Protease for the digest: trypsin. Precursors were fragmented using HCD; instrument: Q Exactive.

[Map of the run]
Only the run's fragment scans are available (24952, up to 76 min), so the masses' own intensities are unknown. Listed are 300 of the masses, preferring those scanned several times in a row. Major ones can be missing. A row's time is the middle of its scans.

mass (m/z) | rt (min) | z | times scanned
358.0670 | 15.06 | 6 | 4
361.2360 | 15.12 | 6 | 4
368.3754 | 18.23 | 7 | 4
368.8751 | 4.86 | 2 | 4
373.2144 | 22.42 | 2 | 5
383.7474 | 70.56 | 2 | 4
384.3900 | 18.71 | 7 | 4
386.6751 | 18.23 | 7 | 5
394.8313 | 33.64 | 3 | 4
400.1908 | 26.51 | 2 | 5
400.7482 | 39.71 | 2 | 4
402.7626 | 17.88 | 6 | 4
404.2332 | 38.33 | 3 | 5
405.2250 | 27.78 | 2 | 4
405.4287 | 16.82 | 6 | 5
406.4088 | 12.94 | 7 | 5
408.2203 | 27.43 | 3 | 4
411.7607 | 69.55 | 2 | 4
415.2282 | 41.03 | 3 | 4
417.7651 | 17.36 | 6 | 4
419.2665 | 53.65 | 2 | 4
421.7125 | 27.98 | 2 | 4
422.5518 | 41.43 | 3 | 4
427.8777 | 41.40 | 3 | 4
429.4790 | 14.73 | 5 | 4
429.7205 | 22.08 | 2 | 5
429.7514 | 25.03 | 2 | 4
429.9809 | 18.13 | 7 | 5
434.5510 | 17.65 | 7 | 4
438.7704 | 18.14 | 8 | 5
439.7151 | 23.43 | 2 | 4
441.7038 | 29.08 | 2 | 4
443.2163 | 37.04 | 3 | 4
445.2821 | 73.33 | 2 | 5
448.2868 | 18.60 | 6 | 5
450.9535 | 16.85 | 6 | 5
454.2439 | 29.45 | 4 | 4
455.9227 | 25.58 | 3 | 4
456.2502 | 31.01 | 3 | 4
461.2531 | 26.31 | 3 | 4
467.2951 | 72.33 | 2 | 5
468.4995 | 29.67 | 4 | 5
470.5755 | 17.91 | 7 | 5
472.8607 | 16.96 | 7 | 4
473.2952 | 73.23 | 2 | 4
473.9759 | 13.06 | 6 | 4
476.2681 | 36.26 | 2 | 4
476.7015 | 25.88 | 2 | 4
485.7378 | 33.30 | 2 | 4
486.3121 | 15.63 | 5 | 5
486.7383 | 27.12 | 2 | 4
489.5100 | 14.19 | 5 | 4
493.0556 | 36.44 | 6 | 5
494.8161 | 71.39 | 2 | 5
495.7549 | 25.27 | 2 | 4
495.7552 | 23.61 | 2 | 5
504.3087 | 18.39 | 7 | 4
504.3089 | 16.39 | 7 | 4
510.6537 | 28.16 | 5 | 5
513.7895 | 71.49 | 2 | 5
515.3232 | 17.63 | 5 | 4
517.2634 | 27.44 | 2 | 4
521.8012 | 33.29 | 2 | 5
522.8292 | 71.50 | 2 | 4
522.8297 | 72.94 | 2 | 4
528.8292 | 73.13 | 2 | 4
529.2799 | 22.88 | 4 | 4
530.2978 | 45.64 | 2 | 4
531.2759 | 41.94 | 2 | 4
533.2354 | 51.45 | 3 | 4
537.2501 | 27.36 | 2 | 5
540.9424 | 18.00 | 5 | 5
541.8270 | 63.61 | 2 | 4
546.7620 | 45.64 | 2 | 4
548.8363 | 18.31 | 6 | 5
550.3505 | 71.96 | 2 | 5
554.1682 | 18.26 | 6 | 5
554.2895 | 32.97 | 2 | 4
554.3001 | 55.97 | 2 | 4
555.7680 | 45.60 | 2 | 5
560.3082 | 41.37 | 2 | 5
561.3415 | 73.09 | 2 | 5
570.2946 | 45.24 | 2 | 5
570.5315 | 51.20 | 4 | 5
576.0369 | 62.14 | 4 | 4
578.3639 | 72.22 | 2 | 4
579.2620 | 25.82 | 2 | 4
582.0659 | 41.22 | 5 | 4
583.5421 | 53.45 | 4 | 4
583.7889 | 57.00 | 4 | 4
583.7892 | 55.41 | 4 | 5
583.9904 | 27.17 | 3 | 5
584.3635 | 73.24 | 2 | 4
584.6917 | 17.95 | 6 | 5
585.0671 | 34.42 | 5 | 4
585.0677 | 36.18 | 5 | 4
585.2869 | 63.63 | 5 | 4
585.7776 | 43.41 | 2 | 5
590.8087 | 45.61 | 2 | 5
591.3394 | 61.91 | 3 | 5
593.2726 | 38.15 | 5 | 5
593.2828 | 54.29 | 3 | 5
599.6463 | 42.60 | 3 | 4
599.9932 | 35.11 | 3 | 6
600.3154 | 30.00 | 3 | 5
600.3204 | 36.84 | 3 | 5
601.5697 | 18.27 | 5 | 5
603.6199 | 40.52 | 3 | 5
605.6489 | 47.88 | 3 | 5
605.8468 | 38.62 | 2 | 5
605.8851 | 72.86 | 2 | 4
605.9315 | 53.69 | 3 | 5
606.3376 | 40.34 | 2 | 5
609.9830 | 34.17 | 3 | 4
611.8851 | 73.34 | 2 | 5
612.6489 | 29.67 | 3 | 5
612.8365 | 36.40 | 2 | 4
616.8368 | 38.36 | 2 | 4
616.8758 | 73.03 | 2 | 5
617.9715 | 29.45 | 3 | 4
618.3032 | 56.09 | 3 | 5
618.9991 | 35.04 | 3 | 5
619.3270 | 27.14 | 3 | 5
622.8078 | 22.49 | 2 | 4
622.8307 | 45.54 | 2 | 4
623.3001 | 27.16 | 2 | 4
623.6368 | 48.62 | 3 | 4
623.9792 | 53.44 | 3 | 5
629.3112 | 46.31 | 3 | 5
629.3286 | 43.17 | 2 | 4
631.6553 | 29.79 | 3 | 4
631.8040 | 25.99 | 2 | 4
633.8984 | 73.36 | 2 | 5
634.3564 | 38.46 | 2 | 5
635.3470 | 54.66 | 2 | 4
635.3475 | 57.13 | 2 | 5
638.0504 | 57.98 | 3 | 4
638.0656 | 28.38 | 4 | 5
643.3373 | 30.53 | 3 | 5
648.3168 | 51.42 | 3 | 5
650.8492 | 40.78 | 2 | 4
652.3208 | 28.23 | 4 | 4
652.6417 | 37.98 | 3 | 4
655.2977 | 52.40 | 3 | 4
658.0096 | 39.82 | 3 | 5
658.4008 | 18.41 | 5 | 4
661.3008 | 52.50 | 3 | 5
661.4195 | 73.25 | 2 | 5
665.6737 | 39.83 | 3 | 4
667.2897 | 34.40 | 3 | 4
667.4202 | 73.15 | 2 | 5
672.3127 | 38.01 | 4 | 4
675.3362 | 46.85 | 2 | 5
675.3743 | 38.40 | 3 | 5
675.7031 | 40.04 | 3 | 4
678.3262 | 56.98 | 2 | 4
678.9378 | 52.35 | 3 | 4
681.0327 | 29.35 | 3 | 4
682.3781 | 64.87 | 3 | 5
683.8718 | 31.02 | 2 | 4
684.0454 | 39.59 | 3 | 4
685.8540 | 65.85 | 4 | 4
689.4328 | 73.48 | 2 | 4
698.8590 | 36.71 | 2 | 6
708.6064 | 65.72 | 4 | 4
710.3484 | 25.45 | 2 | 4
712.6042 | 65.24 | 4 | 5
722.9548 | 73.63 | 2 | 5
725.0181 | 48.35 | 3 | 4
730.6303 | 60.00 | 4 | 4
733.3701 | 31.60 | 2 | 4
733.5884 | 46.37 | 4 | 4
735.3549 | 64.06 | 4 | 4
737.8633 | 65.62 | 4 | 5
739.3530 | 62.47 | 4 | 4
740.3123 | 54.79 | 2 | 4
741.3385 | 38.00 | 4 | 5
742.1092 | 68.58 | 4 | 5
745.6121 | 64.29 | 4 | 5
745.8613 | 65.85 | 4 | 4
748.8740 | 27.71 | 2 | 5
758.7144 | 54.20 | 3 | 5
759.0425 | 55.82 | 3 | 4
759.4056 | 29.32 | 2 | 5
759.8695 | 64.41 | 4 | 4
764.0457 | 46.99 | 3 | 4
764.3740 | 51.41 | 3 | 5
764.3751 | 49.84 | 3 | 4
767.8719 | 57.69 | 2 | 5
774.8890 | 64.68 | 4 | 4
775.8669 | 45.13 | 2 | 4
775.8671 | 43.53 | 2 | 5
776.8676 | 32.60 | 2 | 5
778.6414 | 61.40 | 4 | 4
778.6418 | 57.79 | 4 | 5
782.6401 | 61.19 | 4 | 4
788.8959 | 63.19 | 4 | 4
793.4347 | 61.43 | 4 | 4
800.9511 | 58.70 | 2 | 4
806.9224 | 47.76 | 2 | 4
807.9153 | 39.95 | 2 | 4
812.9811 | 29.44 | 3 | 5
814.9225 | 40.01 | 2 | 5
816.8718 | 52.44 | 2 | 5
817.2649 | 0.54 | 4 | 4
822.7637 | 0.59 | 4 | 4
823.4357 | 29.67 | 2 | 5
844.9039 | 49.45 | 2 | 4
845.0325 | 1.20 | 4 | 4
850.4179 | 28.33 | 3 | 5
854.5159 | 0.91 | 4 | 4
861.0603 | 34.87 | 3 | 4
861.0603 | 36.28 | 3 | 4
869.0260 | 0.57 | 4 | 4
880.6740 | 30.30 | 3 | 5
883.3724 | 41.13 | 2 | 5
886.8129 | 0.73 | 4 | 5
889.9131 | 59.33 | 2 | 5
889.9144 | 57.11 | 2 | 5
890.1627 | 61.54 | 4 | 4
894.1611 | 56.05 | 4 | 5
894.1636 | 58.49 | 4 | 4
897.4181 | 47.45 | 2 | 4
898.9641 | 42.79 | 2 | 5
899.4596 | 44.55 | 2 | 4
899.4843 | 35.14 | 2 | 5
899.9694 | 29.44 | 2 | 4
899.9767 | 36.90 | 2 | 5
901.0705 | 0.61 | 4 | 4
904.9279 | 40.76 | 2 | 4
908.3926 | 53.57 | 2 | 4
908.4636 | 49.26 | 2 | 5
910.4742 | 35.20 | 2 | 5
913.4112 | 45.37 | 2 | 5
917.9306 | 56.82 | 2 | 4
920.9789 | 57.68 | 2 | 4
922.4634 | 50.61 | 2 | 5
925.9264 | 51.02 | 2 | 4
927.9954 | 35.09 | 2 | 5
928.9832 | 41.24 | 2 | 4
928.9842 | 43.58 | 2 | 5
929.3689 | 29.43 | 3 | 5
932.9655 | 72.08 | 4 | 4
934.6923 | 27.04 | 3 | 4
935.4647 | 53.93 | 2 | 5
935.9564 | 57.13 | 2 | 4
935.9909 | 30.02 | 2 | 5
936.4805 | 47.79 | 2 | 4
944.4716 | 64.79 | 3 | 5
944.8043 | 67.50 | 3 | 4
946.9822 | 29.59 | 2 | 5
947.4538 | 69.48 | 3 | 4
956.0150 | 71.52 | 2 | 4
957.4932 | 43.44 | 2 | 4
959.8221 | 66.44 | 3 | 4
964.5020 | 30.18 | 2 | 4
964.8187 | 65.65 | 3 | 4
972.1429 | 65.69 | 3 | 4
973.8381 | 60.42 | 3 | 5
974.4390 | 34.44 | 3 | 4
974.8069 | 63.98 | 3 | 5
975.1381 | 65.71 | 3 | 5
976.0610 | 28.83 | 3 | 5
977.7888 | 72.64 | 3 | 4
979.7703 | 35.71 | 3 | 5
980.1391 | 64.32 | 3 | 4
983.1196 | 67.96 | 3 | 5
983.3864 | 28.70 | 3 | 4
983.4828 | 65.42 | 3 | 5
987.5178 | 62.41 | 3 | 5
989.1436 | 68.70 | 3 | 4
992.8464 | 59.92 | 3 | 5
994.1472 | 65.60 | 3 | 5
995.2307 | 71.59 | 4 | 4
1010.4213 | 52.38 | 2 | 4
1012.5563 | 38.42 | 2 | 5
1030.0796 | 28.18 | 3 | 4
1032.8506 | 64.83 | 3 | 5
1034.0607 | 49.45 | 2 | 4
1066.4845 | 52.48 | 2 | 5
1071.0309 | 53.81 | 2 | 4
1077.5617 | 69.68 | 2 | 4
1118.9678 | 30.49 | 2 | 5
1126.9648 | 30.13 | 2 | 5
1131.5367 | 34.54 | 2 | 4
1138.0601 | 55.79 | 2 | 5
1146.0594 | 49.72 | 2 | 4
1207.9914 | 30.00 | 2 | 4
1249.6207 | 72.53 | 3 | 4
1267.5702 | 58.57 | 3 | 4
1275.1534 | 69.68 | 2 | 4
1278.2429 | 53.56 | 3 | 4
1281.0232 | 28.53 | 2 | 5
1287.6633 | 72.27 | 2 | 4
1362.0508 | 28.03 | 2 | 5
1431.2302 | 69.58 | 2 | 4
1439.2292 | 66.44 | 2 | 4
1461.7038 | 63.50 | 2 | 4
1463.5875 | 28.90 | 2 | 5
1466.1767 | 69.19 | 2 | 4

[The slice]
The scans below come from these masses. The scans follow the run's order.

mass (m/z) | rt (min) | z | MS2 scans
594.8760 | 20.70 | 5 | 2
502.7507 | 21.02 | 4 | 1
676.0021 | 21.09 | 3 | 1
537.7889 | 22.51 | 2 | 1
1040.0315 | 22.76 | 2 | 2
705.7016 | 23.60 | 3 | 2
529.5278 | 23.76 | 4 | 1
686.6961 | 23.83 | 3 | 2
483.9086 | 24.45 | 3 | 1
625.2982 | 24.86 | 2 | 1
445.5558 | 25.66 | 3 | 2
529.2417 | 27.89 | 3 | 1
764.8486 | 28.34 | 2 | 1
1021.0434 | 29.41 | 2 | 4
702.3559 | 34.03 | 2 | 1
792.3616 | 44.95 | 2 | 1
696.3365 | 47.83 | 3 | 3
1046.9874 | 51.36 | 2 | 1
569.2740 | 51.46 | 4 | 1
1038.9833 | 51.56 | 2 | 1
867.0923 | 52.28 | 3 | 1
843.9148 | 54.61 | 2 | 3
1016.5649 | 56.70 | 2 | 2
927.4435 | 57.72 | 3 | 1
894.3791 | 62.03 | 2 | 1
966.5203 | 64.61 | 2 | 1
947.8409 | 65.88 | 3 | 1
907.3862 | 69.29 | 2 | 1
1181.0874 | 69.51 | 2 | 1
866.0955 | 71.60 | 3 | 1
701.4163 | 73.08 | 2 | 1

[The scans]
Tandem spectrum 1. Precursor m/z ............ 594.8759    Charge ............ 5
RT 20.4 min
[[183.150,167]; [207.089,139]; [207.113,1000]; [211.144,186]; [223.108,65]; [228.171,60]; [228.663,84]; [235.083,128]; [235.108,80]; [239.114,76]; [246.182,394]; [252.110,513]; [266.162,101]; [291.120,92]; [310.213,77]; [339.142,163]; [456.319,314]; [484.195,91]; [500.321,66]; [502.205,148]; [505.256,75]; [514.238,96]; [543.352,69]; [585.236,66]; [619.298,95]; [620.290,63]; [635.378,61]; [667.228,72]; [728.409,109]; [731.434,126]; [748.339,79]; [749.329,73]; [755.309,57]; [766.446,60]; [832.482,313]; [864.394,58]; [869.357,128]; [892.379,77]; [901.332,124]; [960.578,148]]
Best match: unidentified

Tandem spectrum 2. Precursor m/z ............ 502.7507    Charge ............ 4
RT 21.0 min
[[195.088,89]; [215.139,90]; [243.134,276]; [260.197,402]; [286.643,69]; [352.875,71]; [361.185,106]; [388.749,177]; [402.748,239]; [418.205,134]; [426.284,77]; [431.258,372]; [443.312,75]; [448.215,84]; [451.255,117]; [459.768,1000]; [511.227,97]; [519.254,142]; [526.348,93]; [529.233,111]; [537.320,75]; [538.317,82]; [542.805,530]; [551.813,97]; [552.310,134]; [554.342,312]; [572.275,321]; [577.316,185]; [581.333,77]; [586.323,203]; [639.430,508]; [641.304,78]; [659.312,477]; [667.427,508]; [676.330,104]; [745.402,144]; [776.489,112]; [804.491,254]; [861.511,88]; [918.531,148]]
Best match: RVLGQLHGGPSSC[Carbamidomethyl]S[Dehydrated]ATGADR
Conf.: 40%
Also possible: RVLGQLHGGPSSC[Carbamidomethyl]SAT[Dehydrated]GADR [20%]; none of these [40%]
Peak annotations, taking the likeliest candidate: [(459.768, "b9^2"), (542.805, "b11-18^2"), (639.430, "a6"), (667.427, "b6"), (659.312, "y7"), (431.258, "b8^2"), (572.275, "y6-18"), (554.342, "b5"), (804.491, "b7"), (402.748, "b7^2"), (586.323, "b12-18^2"), (918.531, "b9"), (519.254, "y5"), (418.205, "y4"), (451.255, "b9-17^2"), (776.489, "a7"), (361.185, "y3"), (551.813, "b11^2"), (526.348, "a5"), (195.088, "internal HG"), (861.511, "b8"), (641.304, "y7-18"), (426.284, "b4"), (537.320, "b5-17"), (286.643, "y6-18^2")]

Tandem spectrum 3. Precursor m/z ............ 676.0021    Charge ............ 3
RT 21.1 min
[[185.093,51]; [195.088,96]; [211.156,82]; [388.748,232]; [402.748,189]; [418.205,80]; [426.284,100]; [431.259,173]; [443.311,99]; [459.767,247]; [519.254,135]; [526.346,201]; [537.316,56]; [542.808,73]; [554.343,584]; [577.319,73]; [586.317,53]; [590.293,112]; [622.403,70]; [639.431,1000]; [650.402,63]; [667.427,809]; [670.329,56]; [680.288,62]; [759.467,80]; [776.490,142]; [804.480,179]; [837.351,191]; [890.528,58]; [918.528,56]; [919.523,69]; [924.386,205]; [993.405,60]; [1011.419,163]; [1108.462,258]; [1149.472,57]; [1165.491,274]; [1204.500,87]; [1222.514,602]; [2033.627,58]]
Best match: RVLGQLHGGPSSC[Carbamidomethyl]SATGADR
Conf.: 99%
Also possible: none close
Peak annotations: [(639.431, "a6"), (667.427, "b6"), (1222.514, "y13"), (554.343, "b5"), (1165.491, "y12"), (1108.462, "y11"), (459.767, "b9^2"), (924.386, "y9"), (526.346, "a5"), (837.351, "y8"), (402.748, "b7^2"), (804.480, "b7"), (431.259, "b8^2"), (1011.419, "y10"), (776.490, "a7"), (519.254, "y5"), (590.293, "y6"), (426.284, "b4"), (195.088, "internal HG"), (1204.500, "y13-18"), (418.205, "y4"), (542.808, "b11-18^2"), (650.402, "b6-17"), (680.288, "y14^2"), (993.405, "y10-18"), (890.528, "a9"), (537.316, "b5-17"), (918.528, "b9"), (670.329, "precursor-17^3"), (586.317, "b12-18^2"), (185.093, "internal PS")]

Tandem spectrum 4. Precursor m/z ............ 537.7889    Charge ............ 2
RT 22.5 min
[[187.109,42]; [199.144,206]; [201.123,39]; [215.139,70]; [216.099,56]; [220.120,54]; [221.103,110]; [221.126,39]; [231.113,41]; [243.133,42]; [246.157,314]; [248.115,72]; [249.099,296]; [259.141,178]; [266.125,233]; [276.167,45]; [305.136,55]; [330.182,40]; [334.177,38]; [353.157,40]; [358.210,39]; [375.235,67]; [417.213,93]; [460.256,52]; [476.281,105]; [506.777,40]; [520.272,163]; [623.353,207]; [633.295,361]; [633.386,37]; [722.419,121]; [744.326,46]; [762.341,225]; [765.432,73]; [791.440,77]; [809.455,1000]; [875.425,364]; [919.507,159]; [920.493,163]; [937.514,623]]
Best match: HQSVFTVTR
Conf.: 99%
Also possible: none close
Peak annotations: [(809.455, "y7"), (937.514, "y8"), (249.099, "b2-17"), (266.125, "b2"), (623.353, "y5"), (259.141, "y2-17"), (920.493, "y8-17"), (919.507, "y8-18"), (722.419, "y6"), (476.281, "y4"), (791.440, "y7-18"), (248.115, "b2-18"), (375.235, "y3"), (216.099, "internal QS"), (460.256, "y8-18^2"), (276.167, "y2"), (187.109, "internal SV"), (353.157, "b3"), (358.210, "y3-17"), (201.123, "internal TV"), (334.177, "internal SVF")]

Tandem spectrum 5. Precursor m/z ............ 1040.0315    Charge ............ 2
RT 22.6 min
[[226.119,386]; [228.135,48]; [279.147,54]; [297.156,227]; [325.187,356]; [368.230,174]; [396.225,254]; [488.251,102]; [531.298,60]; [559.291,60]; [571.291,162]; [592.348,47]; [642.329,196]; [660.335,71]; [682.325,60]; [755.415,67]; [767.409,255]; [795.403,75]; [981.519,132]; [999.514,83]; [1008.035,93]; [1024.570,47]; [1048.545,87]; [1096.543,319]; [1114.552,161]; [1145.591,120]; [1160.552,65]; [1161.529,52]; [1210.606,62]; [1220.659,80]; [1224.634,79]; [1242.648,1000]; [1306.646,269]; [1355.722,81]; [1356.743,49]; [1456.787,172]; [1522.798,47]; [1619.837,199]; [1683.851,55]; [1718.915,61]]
Best match: APQVYTIPPPKEQM[Oxidation]AKDK with a sodium ion in place of a proton (+21.982 Da); the site is not settled
Conf.: 25%
Also possible: APQVYTIP[Oxidation]PPKEQMAKDK with a sodium ion in place of a proton (+21.982 Da); the site is not settled [5%]; APQVYTIPP[Oxidation]PKEQMAKDK + a sodium ion in place of a proton (+21.982 Da) (site open) [5%]; none of these [65%]
Peak annotations, taking the likeliest candidate: [(1242.648, "y11-64"), (325.187, "internal PQV"), (1306.646, "y11"), (396.225, "b4"), (297.156, "b3"), (1619.837, "y14-64"), (642.329, "b6-18"), (368.230, "a4"), (1456.787, "y13-64"), (1145.591, "y10-64"), (488.251, "internal PQVY"), (1008.035, "precursor-64^2"), (1048.545, "y9-64"), (660.335, "b6"), (755.415, "b7-18"), (1718.915, "y15-64"), (559.291, "b5"), (1683.851, "y14"), (279.147, "b3-18")]

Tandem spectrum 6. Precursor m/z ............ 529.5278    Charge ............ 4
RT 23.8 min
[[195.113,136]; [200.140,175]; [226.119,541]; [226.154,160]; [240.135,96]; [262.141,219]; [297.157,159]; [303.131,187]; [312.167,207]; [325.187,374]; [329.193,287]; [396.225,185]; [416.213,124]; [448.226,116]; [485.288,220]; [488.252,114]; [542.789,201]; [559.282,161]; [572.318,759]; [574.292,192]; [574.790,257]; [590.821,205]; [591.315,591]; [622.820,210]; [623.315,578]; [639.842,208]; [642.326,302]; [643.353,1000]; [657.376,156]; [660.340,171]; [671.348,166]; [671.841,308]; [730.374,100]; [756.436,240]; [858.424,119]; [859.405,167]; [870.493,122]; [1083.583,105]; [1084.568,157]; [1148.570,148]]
Best match: APQVYTIPPPKEQM[Oxidation]AK[Carboxymethyl]DK
Conf.: 20%
Also possible: APQVYTIPPPK[Carboxymethyl]EQM[Oxidation]AKDK [20%]; none of these [60%]
Peak annotations, taking the likeliest candidate: [(591.315, "y10-64^2"), (623.315, "y10^2"), (325.187, "internal PQV"), (671.841, "y11^2"), (642.326, "b6-18"), (574.790, "y9^2"), (262.141, "y2"), (639.842, "y11-64^2"), (542.789, "y9-64^2"), (396.225, "b4"), (660.340, "b6"), (559.282, "b5"), (297.157, "b3"), (1084.568, "y9-64"), (1148.570, "y9"), (448.226, "y11^3"), (488.252, "internal PQVY"), (730.374, "y6-64")]

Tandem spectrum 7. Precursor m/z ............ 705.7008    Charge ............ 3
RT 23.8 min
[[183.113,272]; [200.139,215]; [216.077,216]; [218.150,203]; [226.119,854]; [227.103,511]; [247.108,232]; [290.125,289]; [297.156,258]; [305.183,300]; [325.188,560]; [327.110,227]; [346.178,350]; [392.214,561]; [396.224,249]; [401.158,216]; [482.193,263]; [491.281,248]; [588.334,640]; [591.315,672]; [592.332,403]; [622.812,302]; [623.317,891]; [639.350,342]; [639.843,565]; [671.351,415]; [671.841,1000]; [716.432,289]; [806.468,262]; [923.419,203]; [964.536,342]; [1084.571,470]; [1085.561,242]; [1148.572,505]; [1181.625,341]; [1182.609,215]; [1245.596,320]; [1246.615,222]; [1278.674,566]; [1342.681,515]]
Best match: APQVYTIPPPKEQM[Oxidation]AK[Carboxymethyl]DK
Conf.: 30%
Also possible: APQVYTIPPPKEQM[Oxidation]AKDK[Carboxymethyl] [5%]; none of these [65%]
Peak annotations, taking the likeliest candidate: [(671.841, "y11^2"), (623.317, "y10^2"), (591.315, "y10-64^2"), (588.334, "b11-17^2"), (1278.674, "y11-64"), (639.843, "y11-64^2"), (325.188, "internal PQV"), (1342.681, "y11"), (1148.572, "y9"), (1084.571, "y9-64"), (1181.625, "y10-64"), (1245.596, "y10"), (297.156, "b3"), (396.224, "b4"), (923.419, "y7")]

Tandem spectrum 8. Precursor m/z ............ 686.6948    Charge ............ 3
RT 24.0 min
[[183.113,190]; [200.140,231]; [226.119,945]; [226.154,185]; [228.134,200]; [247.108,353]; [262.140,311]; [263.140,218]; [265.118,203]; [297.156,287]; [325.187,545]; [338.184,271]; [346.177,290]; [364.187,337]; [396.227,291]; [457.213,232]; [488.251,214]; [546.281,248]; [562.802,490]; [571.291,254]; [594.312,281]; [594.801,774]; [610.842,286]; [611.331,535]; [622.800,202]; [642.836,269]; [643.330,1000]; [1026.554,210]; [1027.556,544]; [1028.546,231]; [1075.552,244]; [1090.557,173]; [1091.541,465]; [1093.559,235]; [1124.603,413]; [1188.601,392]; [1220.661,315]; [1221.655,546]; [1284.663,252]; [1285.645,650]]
Best match: APQVYTIPPPKEQ[Deamidated]M[Oxidation]AKDK
Conf.: 70%
Also possible: none of these [30%]
Peak annotations: [(643.330, "y11^2"), (594.801, "y10^2"), (1285.645, "y11"), (1221.655, "y11-64"), (325.187, "internal PQV"), (611.331, "y11-64^2"), (562.802, "y10-64^2"), (1091.541, "y9"), (1124.603, "y10-64"), (1188.601, "y10"), (364.187, "internal VYT"), (262.140, "y2"), (396.227, "b4"), (346.177, "internal VYT-18"), (297.156, "b3"), (546.281, "y9^2"), (488.251, "internal PQVY")]

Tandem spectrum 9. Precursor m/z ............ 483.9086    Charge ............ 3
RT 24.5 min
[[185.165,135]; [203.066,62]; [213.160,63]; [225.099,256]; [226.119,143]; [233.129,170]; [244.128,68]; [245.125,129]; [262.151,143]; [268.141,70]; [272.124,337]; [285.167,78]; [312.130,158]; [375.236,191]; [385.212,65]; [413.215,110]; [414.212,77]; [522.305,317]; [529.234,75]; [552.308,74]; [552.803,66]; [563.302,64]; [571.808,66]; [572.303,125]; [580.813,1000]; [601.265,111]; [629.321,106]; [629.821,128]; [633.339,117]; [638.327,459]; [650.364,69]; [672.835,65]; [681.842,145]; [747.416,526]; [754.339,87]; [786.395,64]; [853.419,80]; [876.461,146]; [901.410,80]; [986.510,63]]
Best match: SSDGAREPQFISR
Conf.: 99%
Also possible: none close
Peak annotations: [(580.813, "y10^2"), (747.416, "y6"), (638.327, "y11^2"), (522.305, "y4"), (375.236, "y3"), (876.461, "y7"), (681.842, "y12^2"), (262.151, "y2"), (226.119, "internal PQ"), (245.125, "y2-17"), (629.821, "y11-18^2 13C"), (572.303, "y10-17^2"), (633.339, "y5-17"), (629.321, "y11-18^2"), (285.167, "internal GAR"), (414.212, "internal GARE"), (552.308, "y9^2"), (650.364, "y5"), (571.808, "y10-18^2"), (672.835, "y12-18^2"), (203.066, "internal SD")]

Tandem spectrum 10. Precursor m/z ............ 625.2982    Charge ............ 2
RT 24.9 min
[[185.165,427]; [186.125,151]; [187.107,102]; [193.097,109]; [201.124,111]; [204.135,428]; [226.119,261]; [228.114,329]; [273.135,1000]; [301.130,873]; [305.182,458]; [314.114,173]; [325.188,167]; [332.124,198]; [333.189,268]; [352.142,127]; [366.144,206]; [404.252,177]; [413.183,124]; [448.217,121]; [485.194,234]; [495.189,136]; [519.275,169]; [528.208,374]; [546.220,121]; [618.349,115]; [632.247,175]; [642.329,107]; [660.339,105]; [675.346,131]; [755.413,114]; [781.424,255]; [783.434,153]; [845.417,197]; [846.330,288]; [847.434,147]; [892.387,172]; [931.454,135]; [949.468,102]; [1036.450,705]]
Best match: HYW[Oxidation]EVDVTGK
Conf.: 75%
Also possible: none of these [25%]
Peak annotations: [(273.135, "a2"), (301.130, "b2"), (305.182, "y3"), (204.135, "y2"), (485.194, "b3-18"), (366.144, "internal YW[Oxidation]"), (332.124, "internal W[Oxidation]E"), (404.252, "y4"), (632.247, "b4"), (314.114, "internal W[Oxidation]E-18"), (519.275, "y5"), (186.125, "y2-18"), (495.189, "internal YW[Oxidation]E"), (931.454, "y8-18"), (546.220, "internal W[Oxidation]EVD"), (618.349, "y6"), (201.124, "internal VT"), (187.107, "y2-17"), (949.468, "y8")]

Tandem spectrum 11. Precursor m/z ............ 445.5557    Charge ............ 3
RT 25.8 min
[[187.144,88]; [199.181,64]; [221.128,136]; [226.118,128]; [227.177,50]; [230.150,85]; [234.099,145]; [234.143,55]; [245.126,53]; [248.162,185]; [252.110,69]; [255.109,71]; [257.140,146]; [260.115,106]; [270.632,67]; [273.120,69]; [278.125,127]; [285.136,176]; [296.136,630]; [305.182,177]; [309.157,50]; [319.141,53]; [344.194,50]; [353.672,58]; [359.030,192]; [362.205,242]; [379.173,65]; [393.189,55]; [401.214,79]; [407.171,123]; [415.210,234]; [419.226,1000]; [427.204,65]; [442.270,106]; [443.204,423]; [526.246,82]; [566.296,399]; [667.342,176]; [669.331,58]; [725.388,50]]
Best match: GTHFPQTFGGGTK
Conf.: 99%
Also possible: none close
Peak annotations: [(419.226, "y5"), (296.136, "b3"), (443.204, "b4"), (566.296, "y6"), (362.205, "y4"), (415.210, "a4"), (248.162, "y2"), (305.182, "y3"), (285.136, "internal HF"), (667.342, "y7"), (257.140, "internal HF-28"), (226.118, "internal PQ"), (278.125, "b3-18"), (230.150, "y2-18"), (401.214, "y5-18"), (273.120, "internal GGGT"), (270.632, "b5^2"), (245.126, "internal FP"), (319.141, "internal FGGG"), (344.194, "y4-18")]

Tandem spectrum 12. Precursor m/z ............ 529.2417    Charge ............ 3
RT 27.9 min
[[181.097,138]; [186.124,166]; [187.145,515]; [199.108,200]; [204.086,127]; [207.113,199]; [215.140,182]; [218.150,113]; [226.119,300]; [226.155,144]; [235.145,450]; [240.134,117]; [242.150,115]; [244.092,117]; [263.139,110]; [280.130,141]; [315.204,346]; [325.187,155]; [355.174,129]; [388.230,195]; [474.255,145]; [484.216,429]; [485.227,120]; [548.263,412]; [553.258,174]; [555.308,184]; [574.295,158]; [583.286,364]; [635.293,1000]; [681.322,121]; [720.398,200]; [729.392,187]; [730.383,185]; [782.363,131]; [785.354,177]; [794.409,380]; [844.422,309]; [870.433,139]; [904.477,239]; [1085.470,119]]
Best match: [Carbamidomethyl]-WEKTDSFSC[Carbamidomethyl]NVR
Conf.: 20%
Also possible: WEK[Carbamidomethyl]TDSFSC[Carbamidomethyl]NVR [15%]; none of these [65%]
Peak annotations, taking the likeliest candidate: [(635.293, "y5"), (484.216, "b3-17"), (548.263, "y4"), (388.230, "y3"), (782.363, "y6"), (1085.470, "y9")]

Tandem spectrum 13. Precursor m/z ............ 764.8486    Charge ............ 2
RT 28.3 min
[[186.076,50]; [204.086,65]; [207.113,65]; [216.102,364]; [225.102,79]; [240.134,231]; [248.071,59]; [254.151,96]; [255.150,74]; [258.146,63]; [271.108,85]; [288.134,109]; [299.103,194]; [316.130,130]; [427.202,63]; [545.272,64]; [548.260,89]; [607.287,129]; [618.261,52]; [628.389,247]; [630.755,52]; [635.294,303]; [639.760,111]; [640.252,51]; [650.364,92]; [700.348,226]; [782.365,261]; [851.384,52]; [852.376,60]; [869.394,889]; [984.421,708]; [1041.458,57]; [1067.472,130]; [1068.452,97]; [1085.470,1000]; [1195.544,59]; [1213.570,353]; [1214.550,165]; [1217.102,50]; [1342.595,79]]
Best match: WEKTDSFSC[Carbamidomethyl]NVR
Conf.: 99%
Also possible: none close
Peak annotations: [(1085.470, "y9"), (869.394, "y7"), (984.421, "y8"), (1213.570, "y10"), (635.294, "y5"), (782.365, "y6"), (240.134, "internal EK-18"), (316.130, "b2"), (607.287, "y10^2"), (288.134, "a2"), (1068.452, "y9-17"), (548.260, "y4"), (1342.595, "y11"), (545.272, "b4"), (258.146, "internal EK"), (427.202, "b3-17"), (852.376, "y7-17"), (1195.544, "y10-18"), (248.071, "internal SC[Carbamidomethyl]"), (618.261, "y5-17"), (851.384, "y7-18")]

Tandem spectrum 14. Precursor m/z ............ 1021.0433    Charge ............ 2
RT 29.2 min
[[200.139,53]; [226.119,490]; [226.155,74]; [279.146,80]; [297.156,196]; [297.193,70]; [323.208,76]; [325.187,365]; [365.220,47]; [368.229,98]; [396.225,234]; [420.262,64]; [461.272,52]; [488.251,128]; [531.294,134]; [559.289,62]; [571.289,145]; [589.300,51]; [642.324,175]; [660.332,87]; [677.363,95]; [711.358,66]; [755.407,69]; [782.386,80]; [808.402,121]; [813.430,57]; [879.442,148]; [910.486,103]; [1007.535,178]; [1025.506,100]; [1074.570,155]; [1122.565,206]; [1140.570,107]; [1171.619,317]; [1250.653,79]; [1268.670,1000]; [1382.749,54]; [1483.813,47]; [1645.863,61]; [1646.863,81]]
Best match: APQVYTIPPPKEQMAKDK
Conf.: 90%
Also possible: none close
Peak annotations: [(1268.670, "y11"), (226.119, "internal PQ"), (325.187, "internal PQV"), (1171.619, "y10"), (396.225, "b4"), (297.156, "b3"), (642.324, "b6-18"), (1074.570, "y9"), (531.294, "a5"), (488.251, "internal PQVY"), (368.229, "a4"), (677.363, "internal PPPKEQ"), (660.332, "b6"), (1646.863, "y14 13C"), (279.146, "b3-18"), (1250.653, "y11-18"), (323.208, "internal PPK"), (226.155, "internal PK"), (755.407, "b7-18"), (420.262, "internal PPPK"), (559.289, "b5"), (1645.863, "y14"), (200.139, "internal AK"), (461.272, "y4"), (589.300, "internal PQVYT")]

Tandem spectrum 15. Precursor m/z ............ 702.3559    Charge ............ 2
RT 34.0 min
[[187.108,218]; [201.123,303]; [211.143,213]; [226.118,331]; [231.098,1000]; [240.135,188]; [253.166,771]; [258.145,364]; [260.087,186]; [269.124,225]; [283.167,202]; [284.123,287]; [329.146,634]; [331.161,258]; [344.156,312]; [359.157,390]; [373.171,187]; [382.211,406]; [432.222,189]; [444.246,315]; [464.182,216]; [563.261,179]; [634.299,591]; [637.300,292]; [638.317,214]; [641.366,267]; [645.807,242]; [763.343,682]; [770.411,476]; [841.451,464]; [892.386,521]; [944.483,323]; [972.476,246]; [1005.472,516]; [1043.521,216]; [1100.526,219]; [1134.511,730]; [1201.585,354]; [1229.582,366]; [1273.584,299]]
Best match: IRELEEAMAGER
Conf.: 99%
Also possible: none close
Peak annotations: [(253.166, "b2-17"), (1134.511, "y10"), (763.343, "y7"), (634.299, "y6"), (892.386, "y8"), (1005.472, "y9"), (770.411, "b6"), (841.451, "b7"), (382.211, "b3-17"), (1229.582, "b11"), (1201.585, "a11"), (944.483, "a8"), (344.156, "y3-17"), (1273.584, "y11-17"), (637.300, "y11-17^2"), (641.366, "b5"), (972.476, "b8"), (645.807, "y11^2"), (1100.526, "b10"), (1043.521, "b9"), (432.222, "y4"), (373.171, "y7-18^2"), (563.261, "y5")]

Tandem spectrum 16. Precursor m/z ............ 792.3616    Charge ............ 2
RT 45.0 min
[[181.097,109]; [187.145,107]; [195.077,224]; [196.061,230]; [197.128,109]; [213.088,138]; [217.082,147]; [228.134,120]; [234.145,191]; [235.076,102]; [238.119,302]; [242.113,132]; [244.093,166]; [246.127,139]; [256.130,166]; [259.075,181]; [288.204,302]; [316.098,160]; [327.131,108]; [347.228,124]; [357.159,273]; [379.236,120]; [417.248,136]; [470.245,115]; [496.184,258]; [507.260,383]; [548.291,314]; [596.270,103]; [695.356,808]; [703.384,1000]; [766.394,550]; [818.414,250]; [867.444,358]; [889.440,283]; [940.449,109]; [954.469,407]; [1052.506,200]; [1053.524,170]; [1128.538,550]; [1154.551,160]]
Best match: EM[Oxidation]GPTYADPVC[Carbamidomethyl]LSK
Conf.: 99%
Also possible: none close
Peak annotations: [(703.384, "y6"), (507.260, "y4"), (238.119, "internal GPT-18"), (889.440, "y8"), (357.159, "internal PVC[Carbamidomethyl]"), (818.414, "y7"), (1052.506, "y9"), (234.145, "y2"), (259.075, "b2-18"), (256.130, "internal GPT"), (316.098, "b3-18"), (213.088, "b2-64"), (347.228, "y3"), (470.245, "internal PVC[Carbamidomethyl]L")]

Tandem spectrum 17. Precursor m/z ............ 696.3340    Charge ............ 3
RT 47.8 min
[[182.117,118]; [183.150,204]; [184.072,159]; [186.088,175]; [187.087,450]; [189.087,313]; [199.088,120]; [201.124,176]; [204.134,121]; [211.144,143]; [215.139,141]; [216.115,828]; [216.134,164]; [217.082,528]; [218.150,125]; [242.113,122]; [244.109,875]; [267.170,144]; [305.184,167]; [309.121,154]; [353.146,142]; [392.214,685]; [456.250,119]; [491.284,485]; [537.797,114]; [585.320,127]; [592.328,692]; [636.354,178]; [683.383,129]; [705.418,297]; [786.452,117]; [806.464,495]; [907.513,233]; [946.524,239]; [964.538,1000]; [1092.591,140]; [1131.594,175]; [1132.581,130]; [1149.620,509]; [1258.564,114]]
Best match: YYFDYWGQGTTLTVSSAK
Conf.: 50%
Also possible: YYFDYWGQGTTITVSSAK [50%]
Peak annotations, taking the likeliest candidate: [(964.538, "y10"), (244.109, "internal WG"), (216.115, "internal WG-28"), (592.328, "y6"), (392.214, "y4"), (1149.620, "y12"), (806.464, "y8"), (491.284, "y5"), (705.418, "y7"), (946.524, "y10-18"), (907.513, "y9"), (201.124, "y2-17"), (186.088, "internal GQ"), (1131.594, "y12-18"), (305.184, "y3"), (309.121, "b2-18"), (215.139, "internal TL"), (1092.591, "y11"), (1132.581, "y12-17"), (218.150, "y2"), (537.797, "y11-18^2")]

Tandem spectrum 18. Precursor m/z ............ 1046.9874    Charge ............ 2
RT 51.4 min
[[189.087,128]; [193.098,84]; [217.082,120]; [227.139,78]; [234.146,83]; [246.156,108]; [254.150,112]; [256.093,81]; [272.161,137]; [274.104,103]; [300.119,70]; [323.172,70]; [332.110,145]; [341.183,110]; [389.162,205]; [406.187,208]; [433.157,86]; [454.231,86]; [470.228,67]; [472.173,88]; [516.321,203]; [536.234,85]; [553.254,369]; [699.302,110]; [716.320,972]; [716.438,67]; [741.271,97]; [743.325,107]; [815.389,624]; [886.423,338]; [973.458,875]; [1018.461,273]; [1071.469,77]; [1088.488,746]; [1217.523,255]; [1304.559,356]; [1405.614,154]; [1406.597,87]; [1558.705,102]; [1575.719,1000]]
Best match: M[Oxidation]QLSSLISEDSAVYFC[Carbamidomethyl]AR
Conf.: 99%
Also possible: none close
Peak annotations: [(716.320, "y5"), (973.458, "y8"), (1088.488, "y9"), (815.389, "y6"), (553.254, "y4"), (1304.559, "y11"), (886.423, "y7"), (1217.523, "y10"), (406.187, "y3"), (389.162, "y3-17"), (332.110, "internal SED"), (189.087, "internal SE-28"), (217.082, "internal SE"), (246.156, "y2"), (274.104, "internal DSA"), (536.234, "y4-17"), (256.093, "internal DSA-18")]

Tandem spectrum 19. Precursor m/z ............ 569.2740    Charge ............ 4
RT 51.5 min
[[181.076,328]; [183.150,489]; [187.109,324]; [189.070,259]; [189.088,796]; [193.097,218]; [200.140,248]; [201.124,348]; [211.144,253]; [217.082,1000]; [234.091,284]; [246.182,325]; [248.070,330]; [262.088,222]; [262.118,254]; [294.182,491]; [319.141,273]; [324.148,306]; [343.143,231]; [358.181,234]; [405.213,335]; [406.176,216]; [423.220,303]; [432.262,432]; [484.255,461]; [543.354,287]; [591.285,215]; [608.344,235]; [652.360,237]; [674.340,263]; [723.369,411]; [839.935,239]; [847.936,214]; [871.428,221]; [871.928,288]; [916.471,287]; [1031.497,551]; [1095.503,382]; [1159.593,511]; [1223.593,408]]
Best match: LSC[Carbamidomethyl]TASGFNIKDTYM[Oxidation]HWVK
Conf.: 90%
Also possible: none close
Peak annotations: [(1031.497, "y8-64"), (1159.593, "y9-64"), (432.262, "y3"), (1223.593, "y9"), (1095.503, "y8"), (201.124, "b2"), (246.182, "y2"), (871.928, "y14^2 13C"), (916.471, "y7-64"), (652.360, "y5-64"), (343.143, "b3-18"), (871.428, "y14^2")]

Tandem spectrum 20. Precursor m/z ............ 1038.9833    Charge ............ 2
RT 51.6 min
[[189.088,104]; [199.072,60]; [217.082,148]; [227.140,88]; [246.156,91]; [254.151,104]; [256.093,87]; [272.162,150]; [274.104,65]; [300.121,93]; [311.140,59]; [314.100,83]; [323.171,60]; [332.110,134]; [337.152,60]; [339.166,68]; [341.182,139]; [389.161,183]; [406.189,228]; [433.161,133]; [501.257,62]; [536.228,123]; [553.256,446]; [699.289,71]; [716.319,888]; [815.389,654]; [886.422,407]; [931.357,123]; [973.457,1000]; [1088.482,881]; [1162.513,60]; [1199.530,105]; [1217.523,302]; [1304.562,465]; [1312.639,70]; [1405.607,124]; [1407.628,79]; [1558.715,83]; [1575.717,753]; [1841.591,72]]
Relative to scan 18, the neutral mass is about 16.01 Da lighter. The peaks in common include that scan's y4, y5, y6, y7, y8, y9, y10 and y11.
Best match: MQLSSLISEDSAVYFC[Carbamidomethyl]AR
Conf.: 90%
Also possible: none close
Peak annotations: [(973.457, "y8"), (716.319, "y5"), (1088.482, "y9"), (815.389, "y6"), (1304.562, "y11"), (553.256, "y4"), (886.422, "y7"), (1217.523, "y10"), (406.189, "y3"), (389.161, "y3-17"), (217.082, "internal SE"), (332.110, "internal SED"), (536.228, "y4-17"), (1199.530, "y10-18"), (189.088, "internal SE-28"), (246.156, "y2"), (256.093, "internal DSA-18"), (314.100, "internal SED-18"), (699.289, "y5-17"), (274.104, "internal DSA"), (199.072, "internal SE-18"), (311.140, "internal YF")]

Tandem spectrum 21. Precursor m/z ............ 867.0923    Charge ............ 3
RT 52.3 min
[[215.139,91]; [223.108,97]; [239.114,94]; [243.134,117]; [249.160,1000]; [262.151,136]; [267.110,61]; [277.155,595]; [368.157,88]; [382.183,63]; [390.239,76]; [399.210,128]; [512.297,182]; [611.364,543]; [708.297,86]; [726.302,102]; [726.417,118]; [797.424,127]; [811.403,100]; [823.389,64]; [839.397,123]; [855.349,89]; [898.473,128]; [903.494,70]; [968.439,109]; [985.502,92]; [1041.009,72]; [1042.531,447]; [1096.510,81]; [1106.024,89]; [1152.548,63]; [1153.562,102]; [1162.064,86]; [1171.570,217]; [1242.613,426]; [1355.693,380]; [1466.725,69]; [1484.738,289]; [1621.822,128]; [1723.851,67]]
Best match: YLLEGTAETHELAEGSTADVLHSR
Conf.: 99%
Also possible: none close
Peak annotations: [(249.160, "a2"), (277.155, "b2"), (611.364, "y5"), (1042.531, "y10"), (1242.613, "y12"), (1355.693, "y13"), (1484.738, "y14"), (1171.570, "y11"), (512.297, "y4"), (262.151, "y2"), (399.210, "y3"), (898.473, "y8"), (797.424, "y7"), (243.134, "internal LE"), (1153.562, "y11-18"), (811.403, "y15^2"), (239.114, "internal TH"), (985.502, "y9"), (215.139, "internal LE-28"), (368.157, "internal ETH"), (1162.064, "y22^2"), (1096.510, "y21-18^2"), (390.239, "b3"), (1041.009, "y20^2"), (1466.725, "y14-18"), (382.183, "y3-17"), (267.110, "internal HE")]

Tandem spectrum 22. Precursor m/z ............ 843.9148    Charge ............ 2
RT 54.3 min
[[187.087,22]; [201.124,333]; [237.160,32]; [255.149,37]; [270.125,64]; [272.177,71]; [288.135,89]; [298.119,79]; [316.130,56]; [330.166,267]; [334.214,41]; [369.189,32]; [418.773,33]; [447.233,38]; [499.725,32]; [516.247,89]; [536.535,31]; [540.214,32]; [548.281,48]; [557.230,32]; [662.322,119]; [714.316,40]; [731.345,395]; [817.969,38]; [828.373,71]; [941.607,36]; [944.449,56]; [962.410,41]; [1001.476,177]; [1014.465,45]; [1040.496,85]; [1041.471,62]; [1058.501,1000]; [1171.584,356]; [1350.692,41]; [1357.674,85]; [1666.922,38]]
Best match: none found

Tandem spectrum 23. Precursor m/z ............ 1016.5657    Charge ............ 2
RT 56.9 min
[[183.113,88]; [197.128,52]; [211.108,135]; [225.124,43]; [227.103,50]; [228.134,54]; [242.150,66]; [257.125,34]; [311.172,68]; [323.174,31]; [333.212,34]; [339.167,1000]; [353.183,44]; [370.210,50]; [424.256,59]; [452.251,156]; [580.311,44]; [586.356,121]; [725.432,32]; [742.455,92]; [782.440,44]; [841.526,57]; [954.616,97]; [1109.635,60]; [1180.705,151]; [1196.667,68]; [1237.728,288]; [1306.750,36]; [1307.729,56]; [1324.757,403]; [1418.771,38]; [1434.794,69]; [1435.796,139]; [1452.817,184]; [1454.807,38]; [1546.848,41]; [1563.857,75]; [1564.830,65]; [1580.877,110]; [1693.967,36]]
Best match: [Gln->pyro-Glu]-QVQLQQSGPELVRPGVSVK
Conf.: 99%
Also possible: none close
Peak annotations: [(339.167, "b3"), (1324.757, "y13"), (1237.728, "y12"), (1452.817, "y14"), (452.251, "b4"), (1180.705, "y11"), (1435.796, "y14-17"), (211.108, "b2"), (586.356, "y6"), (1580.877, "y15"), (954.616, "y9"), (742.455, "y7"), (183.113, "a2"), (1563.857, "y15-17"), (311.172, "a3"), (242.150, "internal QL"), (424.256, "a4"), (841.526, "y8"), (1307.729, "y13-17"), (228.134, "internal VQ"), (227.103, "internal PE"), (370.210, "internal QLQ"), (580.311, "b5"), (1693.967, "y16"), (1306.750, "y13-18"), (333.212, "y3"), (257.125, "internal QQ"), (725.432, "y7-17")]

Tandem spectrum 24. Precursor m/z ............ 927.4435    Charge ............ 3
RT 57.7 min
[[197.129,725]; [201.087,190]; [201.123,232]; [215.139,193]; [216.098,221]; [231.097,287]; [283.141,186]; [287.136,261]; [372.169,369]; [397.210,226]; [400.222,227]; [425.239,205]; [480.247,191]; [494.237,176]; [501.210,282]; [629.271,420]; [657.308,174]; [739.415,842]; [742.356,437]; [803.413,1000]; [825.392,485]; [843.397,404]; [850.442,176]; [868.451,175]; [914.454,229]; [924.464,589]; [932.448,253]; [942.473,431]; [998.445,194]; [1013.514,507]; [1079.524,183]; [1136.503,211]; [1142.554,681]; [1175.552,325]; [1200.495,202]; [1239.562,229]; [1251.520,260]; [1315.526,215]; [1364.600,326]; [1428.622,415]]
Best match: AYHEQLTVAEITNAC[Carbamidomethyl]FEPANQM[Oxidation]VK
Conf.: 99%
Also possible: none close
Peak annotations: [(803.413, "y7"), (739.415, "y7-64"), (197.129, "internal LT-18"), (1142.554, "b10"), (924.464, "b8-18"), (1013.514, "b9"), (825.392, "b7-18"), (742.356, "b6"), (942.473, "b8"), (629.271, "b5"), (843.397, "b7"), (372.169, "b3"), (1175.552, "y10-64"), (501.210, "b4"), (287.136, "internal TNA"), (932.448, "y8"), (201.123, "internal TV"), (914.454, "y8-18"), (1239.562, "y10"), (400.222, "internal ITNA"), (216.098, "internal TN"), (215.139, "internal LT"), (201.087, "internal AE"), (283.141, "internal PAN"), (1079.524, "y9"), (868.451, "y8-64"), (657.308, "internal PANQM[Oxidation]V")]

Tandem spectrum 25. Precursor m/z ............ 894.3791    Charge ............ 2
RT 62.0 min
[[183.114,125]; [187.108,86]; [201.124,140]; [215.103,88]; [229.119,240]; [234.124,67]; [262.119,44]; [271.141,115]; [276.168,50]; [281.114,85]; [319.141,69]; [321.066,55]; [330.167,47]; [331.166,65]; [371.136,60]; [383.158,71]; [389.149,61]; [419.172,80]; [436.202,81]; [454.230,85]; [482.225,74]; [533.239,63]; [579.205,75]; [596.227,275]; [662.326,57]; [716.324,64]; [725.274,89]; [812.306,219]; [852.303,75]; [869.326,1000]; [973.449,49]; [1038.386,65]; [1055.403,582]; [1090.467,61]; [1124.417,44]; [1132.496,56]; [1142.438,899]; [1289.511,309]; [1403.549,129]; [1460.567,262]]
Best match: LDVGNFSWGSEC[Carbamidomethyl]C[Carbamidomethyl]TR
Conf.: 99%
Also possible: none close
Peak annotations: [(869.326, "y7"), (1142.438, "y9"), (1055.403, "y8"), (1289.511, "y10"), (596.227, "y4"), (1460.567, "y12"), (229.119, "b2"), (812.306, "y6"), (201.124, "a2"), (1403.549, "y11"), (271.141, "internal VGN"), (725.274, "y5"), (215.103, "internal DV"), (187.108, "internal DV-28"), (436.202, "y3"), (419.172, "y3-17"), (852.303, "y7-17"), (579.205, "y4-17"), (482.225, "b5-17"), (319.141, "internal GNF"), (234.124, "internal NF-28"), (1038.386, "y8-17"), (716.324, "b7-17"), (321.066, "internal C[Carbamidomethyl]C[Carbamidomethyl]"), (276.168, "y2"), (1124.417, "y9-18"), (262.119, "internal NF")]

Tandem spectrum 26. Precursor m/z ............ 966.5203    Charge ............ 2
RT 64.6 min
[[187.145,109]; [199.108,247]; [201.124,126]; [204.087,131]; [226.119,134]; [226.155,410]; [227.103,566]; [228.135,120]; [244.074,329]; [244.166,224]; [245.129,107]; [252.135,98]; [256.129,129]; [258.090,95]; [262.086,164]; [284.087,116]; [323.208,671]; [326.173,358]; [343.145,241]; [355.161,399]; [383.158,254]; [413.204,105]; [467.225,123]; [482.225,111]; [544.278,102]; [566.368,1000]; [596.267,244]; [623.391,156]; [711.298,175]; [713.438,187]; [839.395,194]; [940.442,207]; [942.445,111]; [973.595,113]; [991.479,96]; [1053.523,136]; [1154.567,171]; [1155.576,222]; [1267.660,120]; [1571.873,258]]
Best match: C[Carbamidomethyl]TVPEVSSVFIFPPKPK
Conf.: 90%
Also possible: none close
Peak annotations: [(566.368, "y5"), (323.208, "internal PPK"), (226.155, "y2-18"), (326.173, "internal VPE"), (244.074, "b2-18"), (1571.873, "y14"), (343.145, "b3-18"), (244.166, "y2"), (713.438, "y6"), (262.086, "b2"), (973.595, "y8"), (413.204, "internal PEVS")]

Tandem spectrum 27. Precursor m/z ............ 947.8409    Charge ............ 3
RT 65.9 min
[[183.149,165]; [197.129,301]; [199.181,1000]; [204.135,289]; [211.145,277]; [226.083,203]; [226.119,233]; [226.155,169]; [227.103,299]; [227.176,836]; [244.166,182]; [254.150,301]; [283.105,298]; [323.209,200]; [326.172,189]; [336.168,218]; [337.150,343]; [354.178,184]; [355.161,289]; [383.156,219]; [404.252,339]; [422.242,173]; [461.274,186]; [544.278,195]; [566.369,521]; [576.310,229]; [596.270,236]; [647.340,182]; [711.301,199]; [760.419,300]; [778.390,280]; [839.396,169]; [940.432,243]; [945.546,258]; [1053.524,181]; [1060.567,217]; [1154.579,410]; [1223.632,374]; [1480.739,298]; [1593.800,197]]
Best match: LILPVGPAGGNQMLEQYDK[Carbamidomethyl]LQDGSIK
Conf.: 35%
Also possible: LILPVGPAGGNQMLEQYDKLQDGSIK[Carbamidomethyl] [5%]; none of these [60%]
Peak annotations, taking the likeliest candidate: [(199.181, "a2"), (227.176, "b2"), (1223.632, "y10"), (404.252, "y4"), (254.150, "internal PVG"), (760.419, "y7"), (1480.739, "y12"), (945.546, "y8"), (226.119, "internal GPA"), (1060.567, "y9"), (1593.800, "y13"), (647.340, "y6"), (422.242, "internal PVGPA")]

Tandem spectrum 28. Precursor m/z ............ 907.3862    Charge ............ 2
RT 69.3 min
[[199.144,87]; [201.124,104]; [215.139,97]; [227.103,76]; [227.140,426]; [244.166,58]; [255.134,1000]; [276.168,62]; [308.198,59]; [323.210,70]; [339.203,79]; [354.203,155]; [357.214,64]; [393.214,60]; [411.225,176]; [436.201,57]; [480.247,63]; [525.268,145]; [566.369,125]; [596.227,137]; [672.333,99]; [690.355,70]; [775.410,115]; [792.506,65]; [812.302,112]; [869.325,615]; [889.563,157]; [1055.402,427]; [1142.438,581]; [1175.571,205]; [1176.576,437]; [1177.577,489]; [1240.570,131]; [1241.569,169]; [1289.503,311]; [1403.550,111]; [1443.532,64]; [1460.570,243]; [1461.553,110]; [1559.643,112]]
Relative to scan 25, this peptide measures about 26.01 Da heavier. Recurring here: that scan's y4, y6, y7, y8, y9, y10, y11 and y12. Shifted by that mass: that scan's b2 to 255.134.
Best match: [Delta:H(2)C(2)]-LDVGNFSWGSEC[Carbamidomethyl]C[Carbamidomethyl]TR
Conf.: 90%
Also possible: none close
Peak annotations: [(255.134, "b2"), (869.325, "y7"), (1142.438, "y9"), (1055.402, "y8"), (227.140, "a2"), (1289.503, "y10"), (1460.570, "y12"), (411.225, "b4"), (354.203, "b3"), (525.268, "b5"), (596.227, "y4"), (812.302, "y6"), (1559.643, "y13"), (1403.550, "y11"), (672.333, "b6"), (1443.532, "y12-17"), (276.168, "y2"), (393.214, "b4-18"), (436.201, "y3")]

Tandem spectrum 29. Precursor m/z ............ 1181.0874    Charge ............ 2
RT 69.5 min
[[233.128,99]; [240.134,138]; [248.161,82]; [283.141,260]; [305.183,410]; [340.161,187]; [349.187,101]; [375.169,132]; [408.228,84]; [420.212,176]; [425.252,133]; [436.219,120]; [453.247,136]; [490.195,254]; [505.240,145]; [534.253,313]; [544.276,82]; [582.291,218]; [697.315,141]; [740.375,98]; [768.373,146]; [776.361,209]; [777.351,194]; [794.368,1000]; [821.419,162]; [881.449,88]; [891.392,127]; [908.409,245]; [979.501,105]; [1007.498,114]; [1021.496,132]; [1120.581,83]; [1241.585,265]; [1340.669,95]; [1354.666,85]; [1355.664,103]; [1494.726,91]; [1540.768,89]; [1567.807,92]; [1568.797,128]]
Best match: [Gln->pyro-Glu]-QKPGQGLEWIGYINPYNDGTK
Conf.: 99%
Also possible: none close
Peak annotations: [(794.368, "y7"), (305.183, "y3"), (534.253, "y5"), (1241.585, "y11"), (283.141, "internal PGQ"), (490.195, "internal PYND"), (908.409, "y8"), (582.291, "internal PGQGLE"), (776.361, "y7-18"), (777.351, "y7-17"), (340.161, "internal PGQG"), (420.212, "y4"), (821.419, "b8"), (505.240, "b5-17"), (697.315, "y6"), (240.134, "b2"), (453.247, "internal PGQGL"), (1021.496, "y9"), (375.169, "internal NPY"), (1568.797, "b14 13C"), (891.392, "y8-17"), (1007.498, "b9"), (979.501, "a9"), (1355.664, "y12 13C"), (1340.669, "b12"), (1567.807, "b14"), (1354.666, "y12"), (1120.581, "b10"), (248.161, "y2")]

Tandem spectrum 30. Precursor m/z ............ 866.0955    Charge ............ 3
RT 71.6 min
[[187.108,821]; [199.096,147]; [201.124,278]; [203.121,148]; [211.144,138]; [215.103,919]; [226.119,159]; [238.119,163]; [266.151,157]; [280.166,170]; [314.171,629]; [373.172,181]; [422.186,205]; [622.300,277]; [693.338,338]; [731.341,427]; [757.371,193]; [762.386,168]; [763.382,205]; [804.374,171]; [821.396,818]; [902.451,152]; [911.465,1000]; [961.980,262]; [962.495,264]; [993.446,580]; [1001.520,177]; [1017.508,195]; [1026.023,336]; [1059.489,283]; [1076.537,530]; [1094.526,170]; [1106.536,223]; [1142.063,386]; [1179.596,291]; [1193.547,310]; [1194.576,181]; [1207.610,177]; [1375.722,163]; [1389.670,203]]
Best match: no confident match

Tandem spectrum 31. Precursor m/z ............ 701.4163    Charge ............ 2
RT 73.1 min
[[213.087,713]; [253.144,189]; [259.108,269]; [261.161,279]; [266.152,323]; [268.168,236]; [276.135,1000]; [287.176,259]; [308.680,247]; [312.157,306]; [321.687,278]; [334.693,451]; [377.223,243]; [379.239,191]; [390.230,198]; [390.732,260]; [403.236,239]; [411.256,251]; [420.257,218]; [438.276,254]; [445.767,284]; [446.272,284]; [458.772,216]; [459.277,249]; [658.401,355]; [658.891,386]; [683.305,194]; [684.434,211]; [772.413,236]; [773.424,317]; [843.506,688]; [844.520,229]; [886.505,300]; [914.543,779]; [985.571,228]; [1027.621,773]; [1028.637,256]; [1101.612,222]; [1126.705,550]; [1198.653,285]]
Best match: FQVLAGGTVLQLR
Conf.: 90%
Also possible: none close
Peak annotations: [(276.135, "b2"), (914.543, "y9"), (1027.621, "y10"), (843.506, "y8"), (1126.705, "y11"), (259.108, "b2-17")]

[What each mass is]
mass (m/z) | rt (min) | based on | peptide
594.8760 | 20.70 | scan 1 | unknown
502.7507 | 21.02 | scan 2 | RVLGQLHGGPSSC[Carbamidomethyl]S[Dehydrated]ATGADR (only a guess)
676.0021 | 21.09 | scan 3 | RVLGQLHGGPSSC[Carbamidomethyl]SATGADR
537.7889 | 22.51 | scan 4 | HQSVFTVTR
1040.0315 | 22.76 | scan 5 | APQVYTIPPPKEQM[Oxidation]AKDK, carrying a sodium ion in place of a proton (+21.982 Da) at an undetermined site (only a guess)
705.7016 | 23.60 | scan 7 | APQVYTIPPPKEQM[Oxidation]AK[Carboxymethyl]DK (only a guess)
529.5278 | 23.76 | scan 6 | APQVYTIPPPKEQM[Oxidation]AK[Carboxymethyl]DK (only a guess)
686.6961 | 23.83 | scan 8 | APQVYTIPPPKEQ[Deamidated]M[Oxidation]AKDK (uncertain)
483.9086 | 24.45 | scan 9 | SSDGAREPQFISR
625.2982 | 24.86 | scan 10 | HYW[Oxidation]EVDVTGK (uncertain)
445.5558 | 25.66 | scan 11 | GTHFPQTFGGGTK
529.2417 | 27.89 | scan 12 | [Carbamidomethyl]-WEKTDSFSC[Carbamidomethyl]NVR (only a guess)
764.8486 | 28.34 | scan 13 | WEKTDSFSC[Carbamidomethyl]NVR
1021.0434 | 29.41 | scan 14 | APQVYTIPPPKEQMAKDK
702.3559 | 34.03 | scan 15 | IRELEEAMAGER
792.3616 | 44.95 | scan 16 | EM[Oxidation]GPTYADPVC[Carbamidomethyl]LSK
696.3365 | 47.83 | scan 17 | YYFDYWGQGTTLTVSSAK (I or L uncertain)
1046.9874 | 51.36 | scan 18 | M[Oxidation]QLSSLISEDSAVYFC[Carbamidomethyl]AR
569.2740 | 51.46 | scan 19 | LSC[Carbamidomethyl]TASGFNIKDTYM[Oxidation]HWVK
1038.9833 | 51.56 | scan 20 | MQLSSLISEDSAVYFC[Carbamidomethyl]AR
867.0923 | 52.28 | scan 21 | YLLEGTAETHELAEGSTADVLHSR
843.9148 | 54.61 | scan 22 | unknown
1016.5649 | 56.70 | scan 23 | [Gln->pyro-Glu]-QVQLQQSGPELVRPGVSVK
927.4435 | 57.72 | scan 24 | AYHEQLTVAEITNAC[Carbamidomethyl]FEPANQM[Oxidation]VK
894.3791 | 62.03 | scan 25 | LDVGNFSWGSEC[Carbamidomethyl]C[Carbamidomethyl]TR
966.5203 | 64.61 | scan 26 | C[Carbamidomethyl]TVPEVSSVFIFPPKPK
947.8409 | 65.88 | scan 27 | LILPVGPAGGNQMLEQYDK[Carbamidomethyl]LQDGSIK (only a guess)
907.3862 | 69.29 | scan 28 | [Delta:H(2)C(2)]-LDVGNFSWGSEC[Carbamidomethyl]C[Carbamidomethyl]TR
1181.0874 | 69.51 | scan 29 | [Gln->pyro-Glu]-QKPGQGLEWIGYINPYNDGTK
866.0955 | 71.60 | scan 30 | unknown
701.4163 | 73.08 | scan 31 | FQVLAGGTVLQLR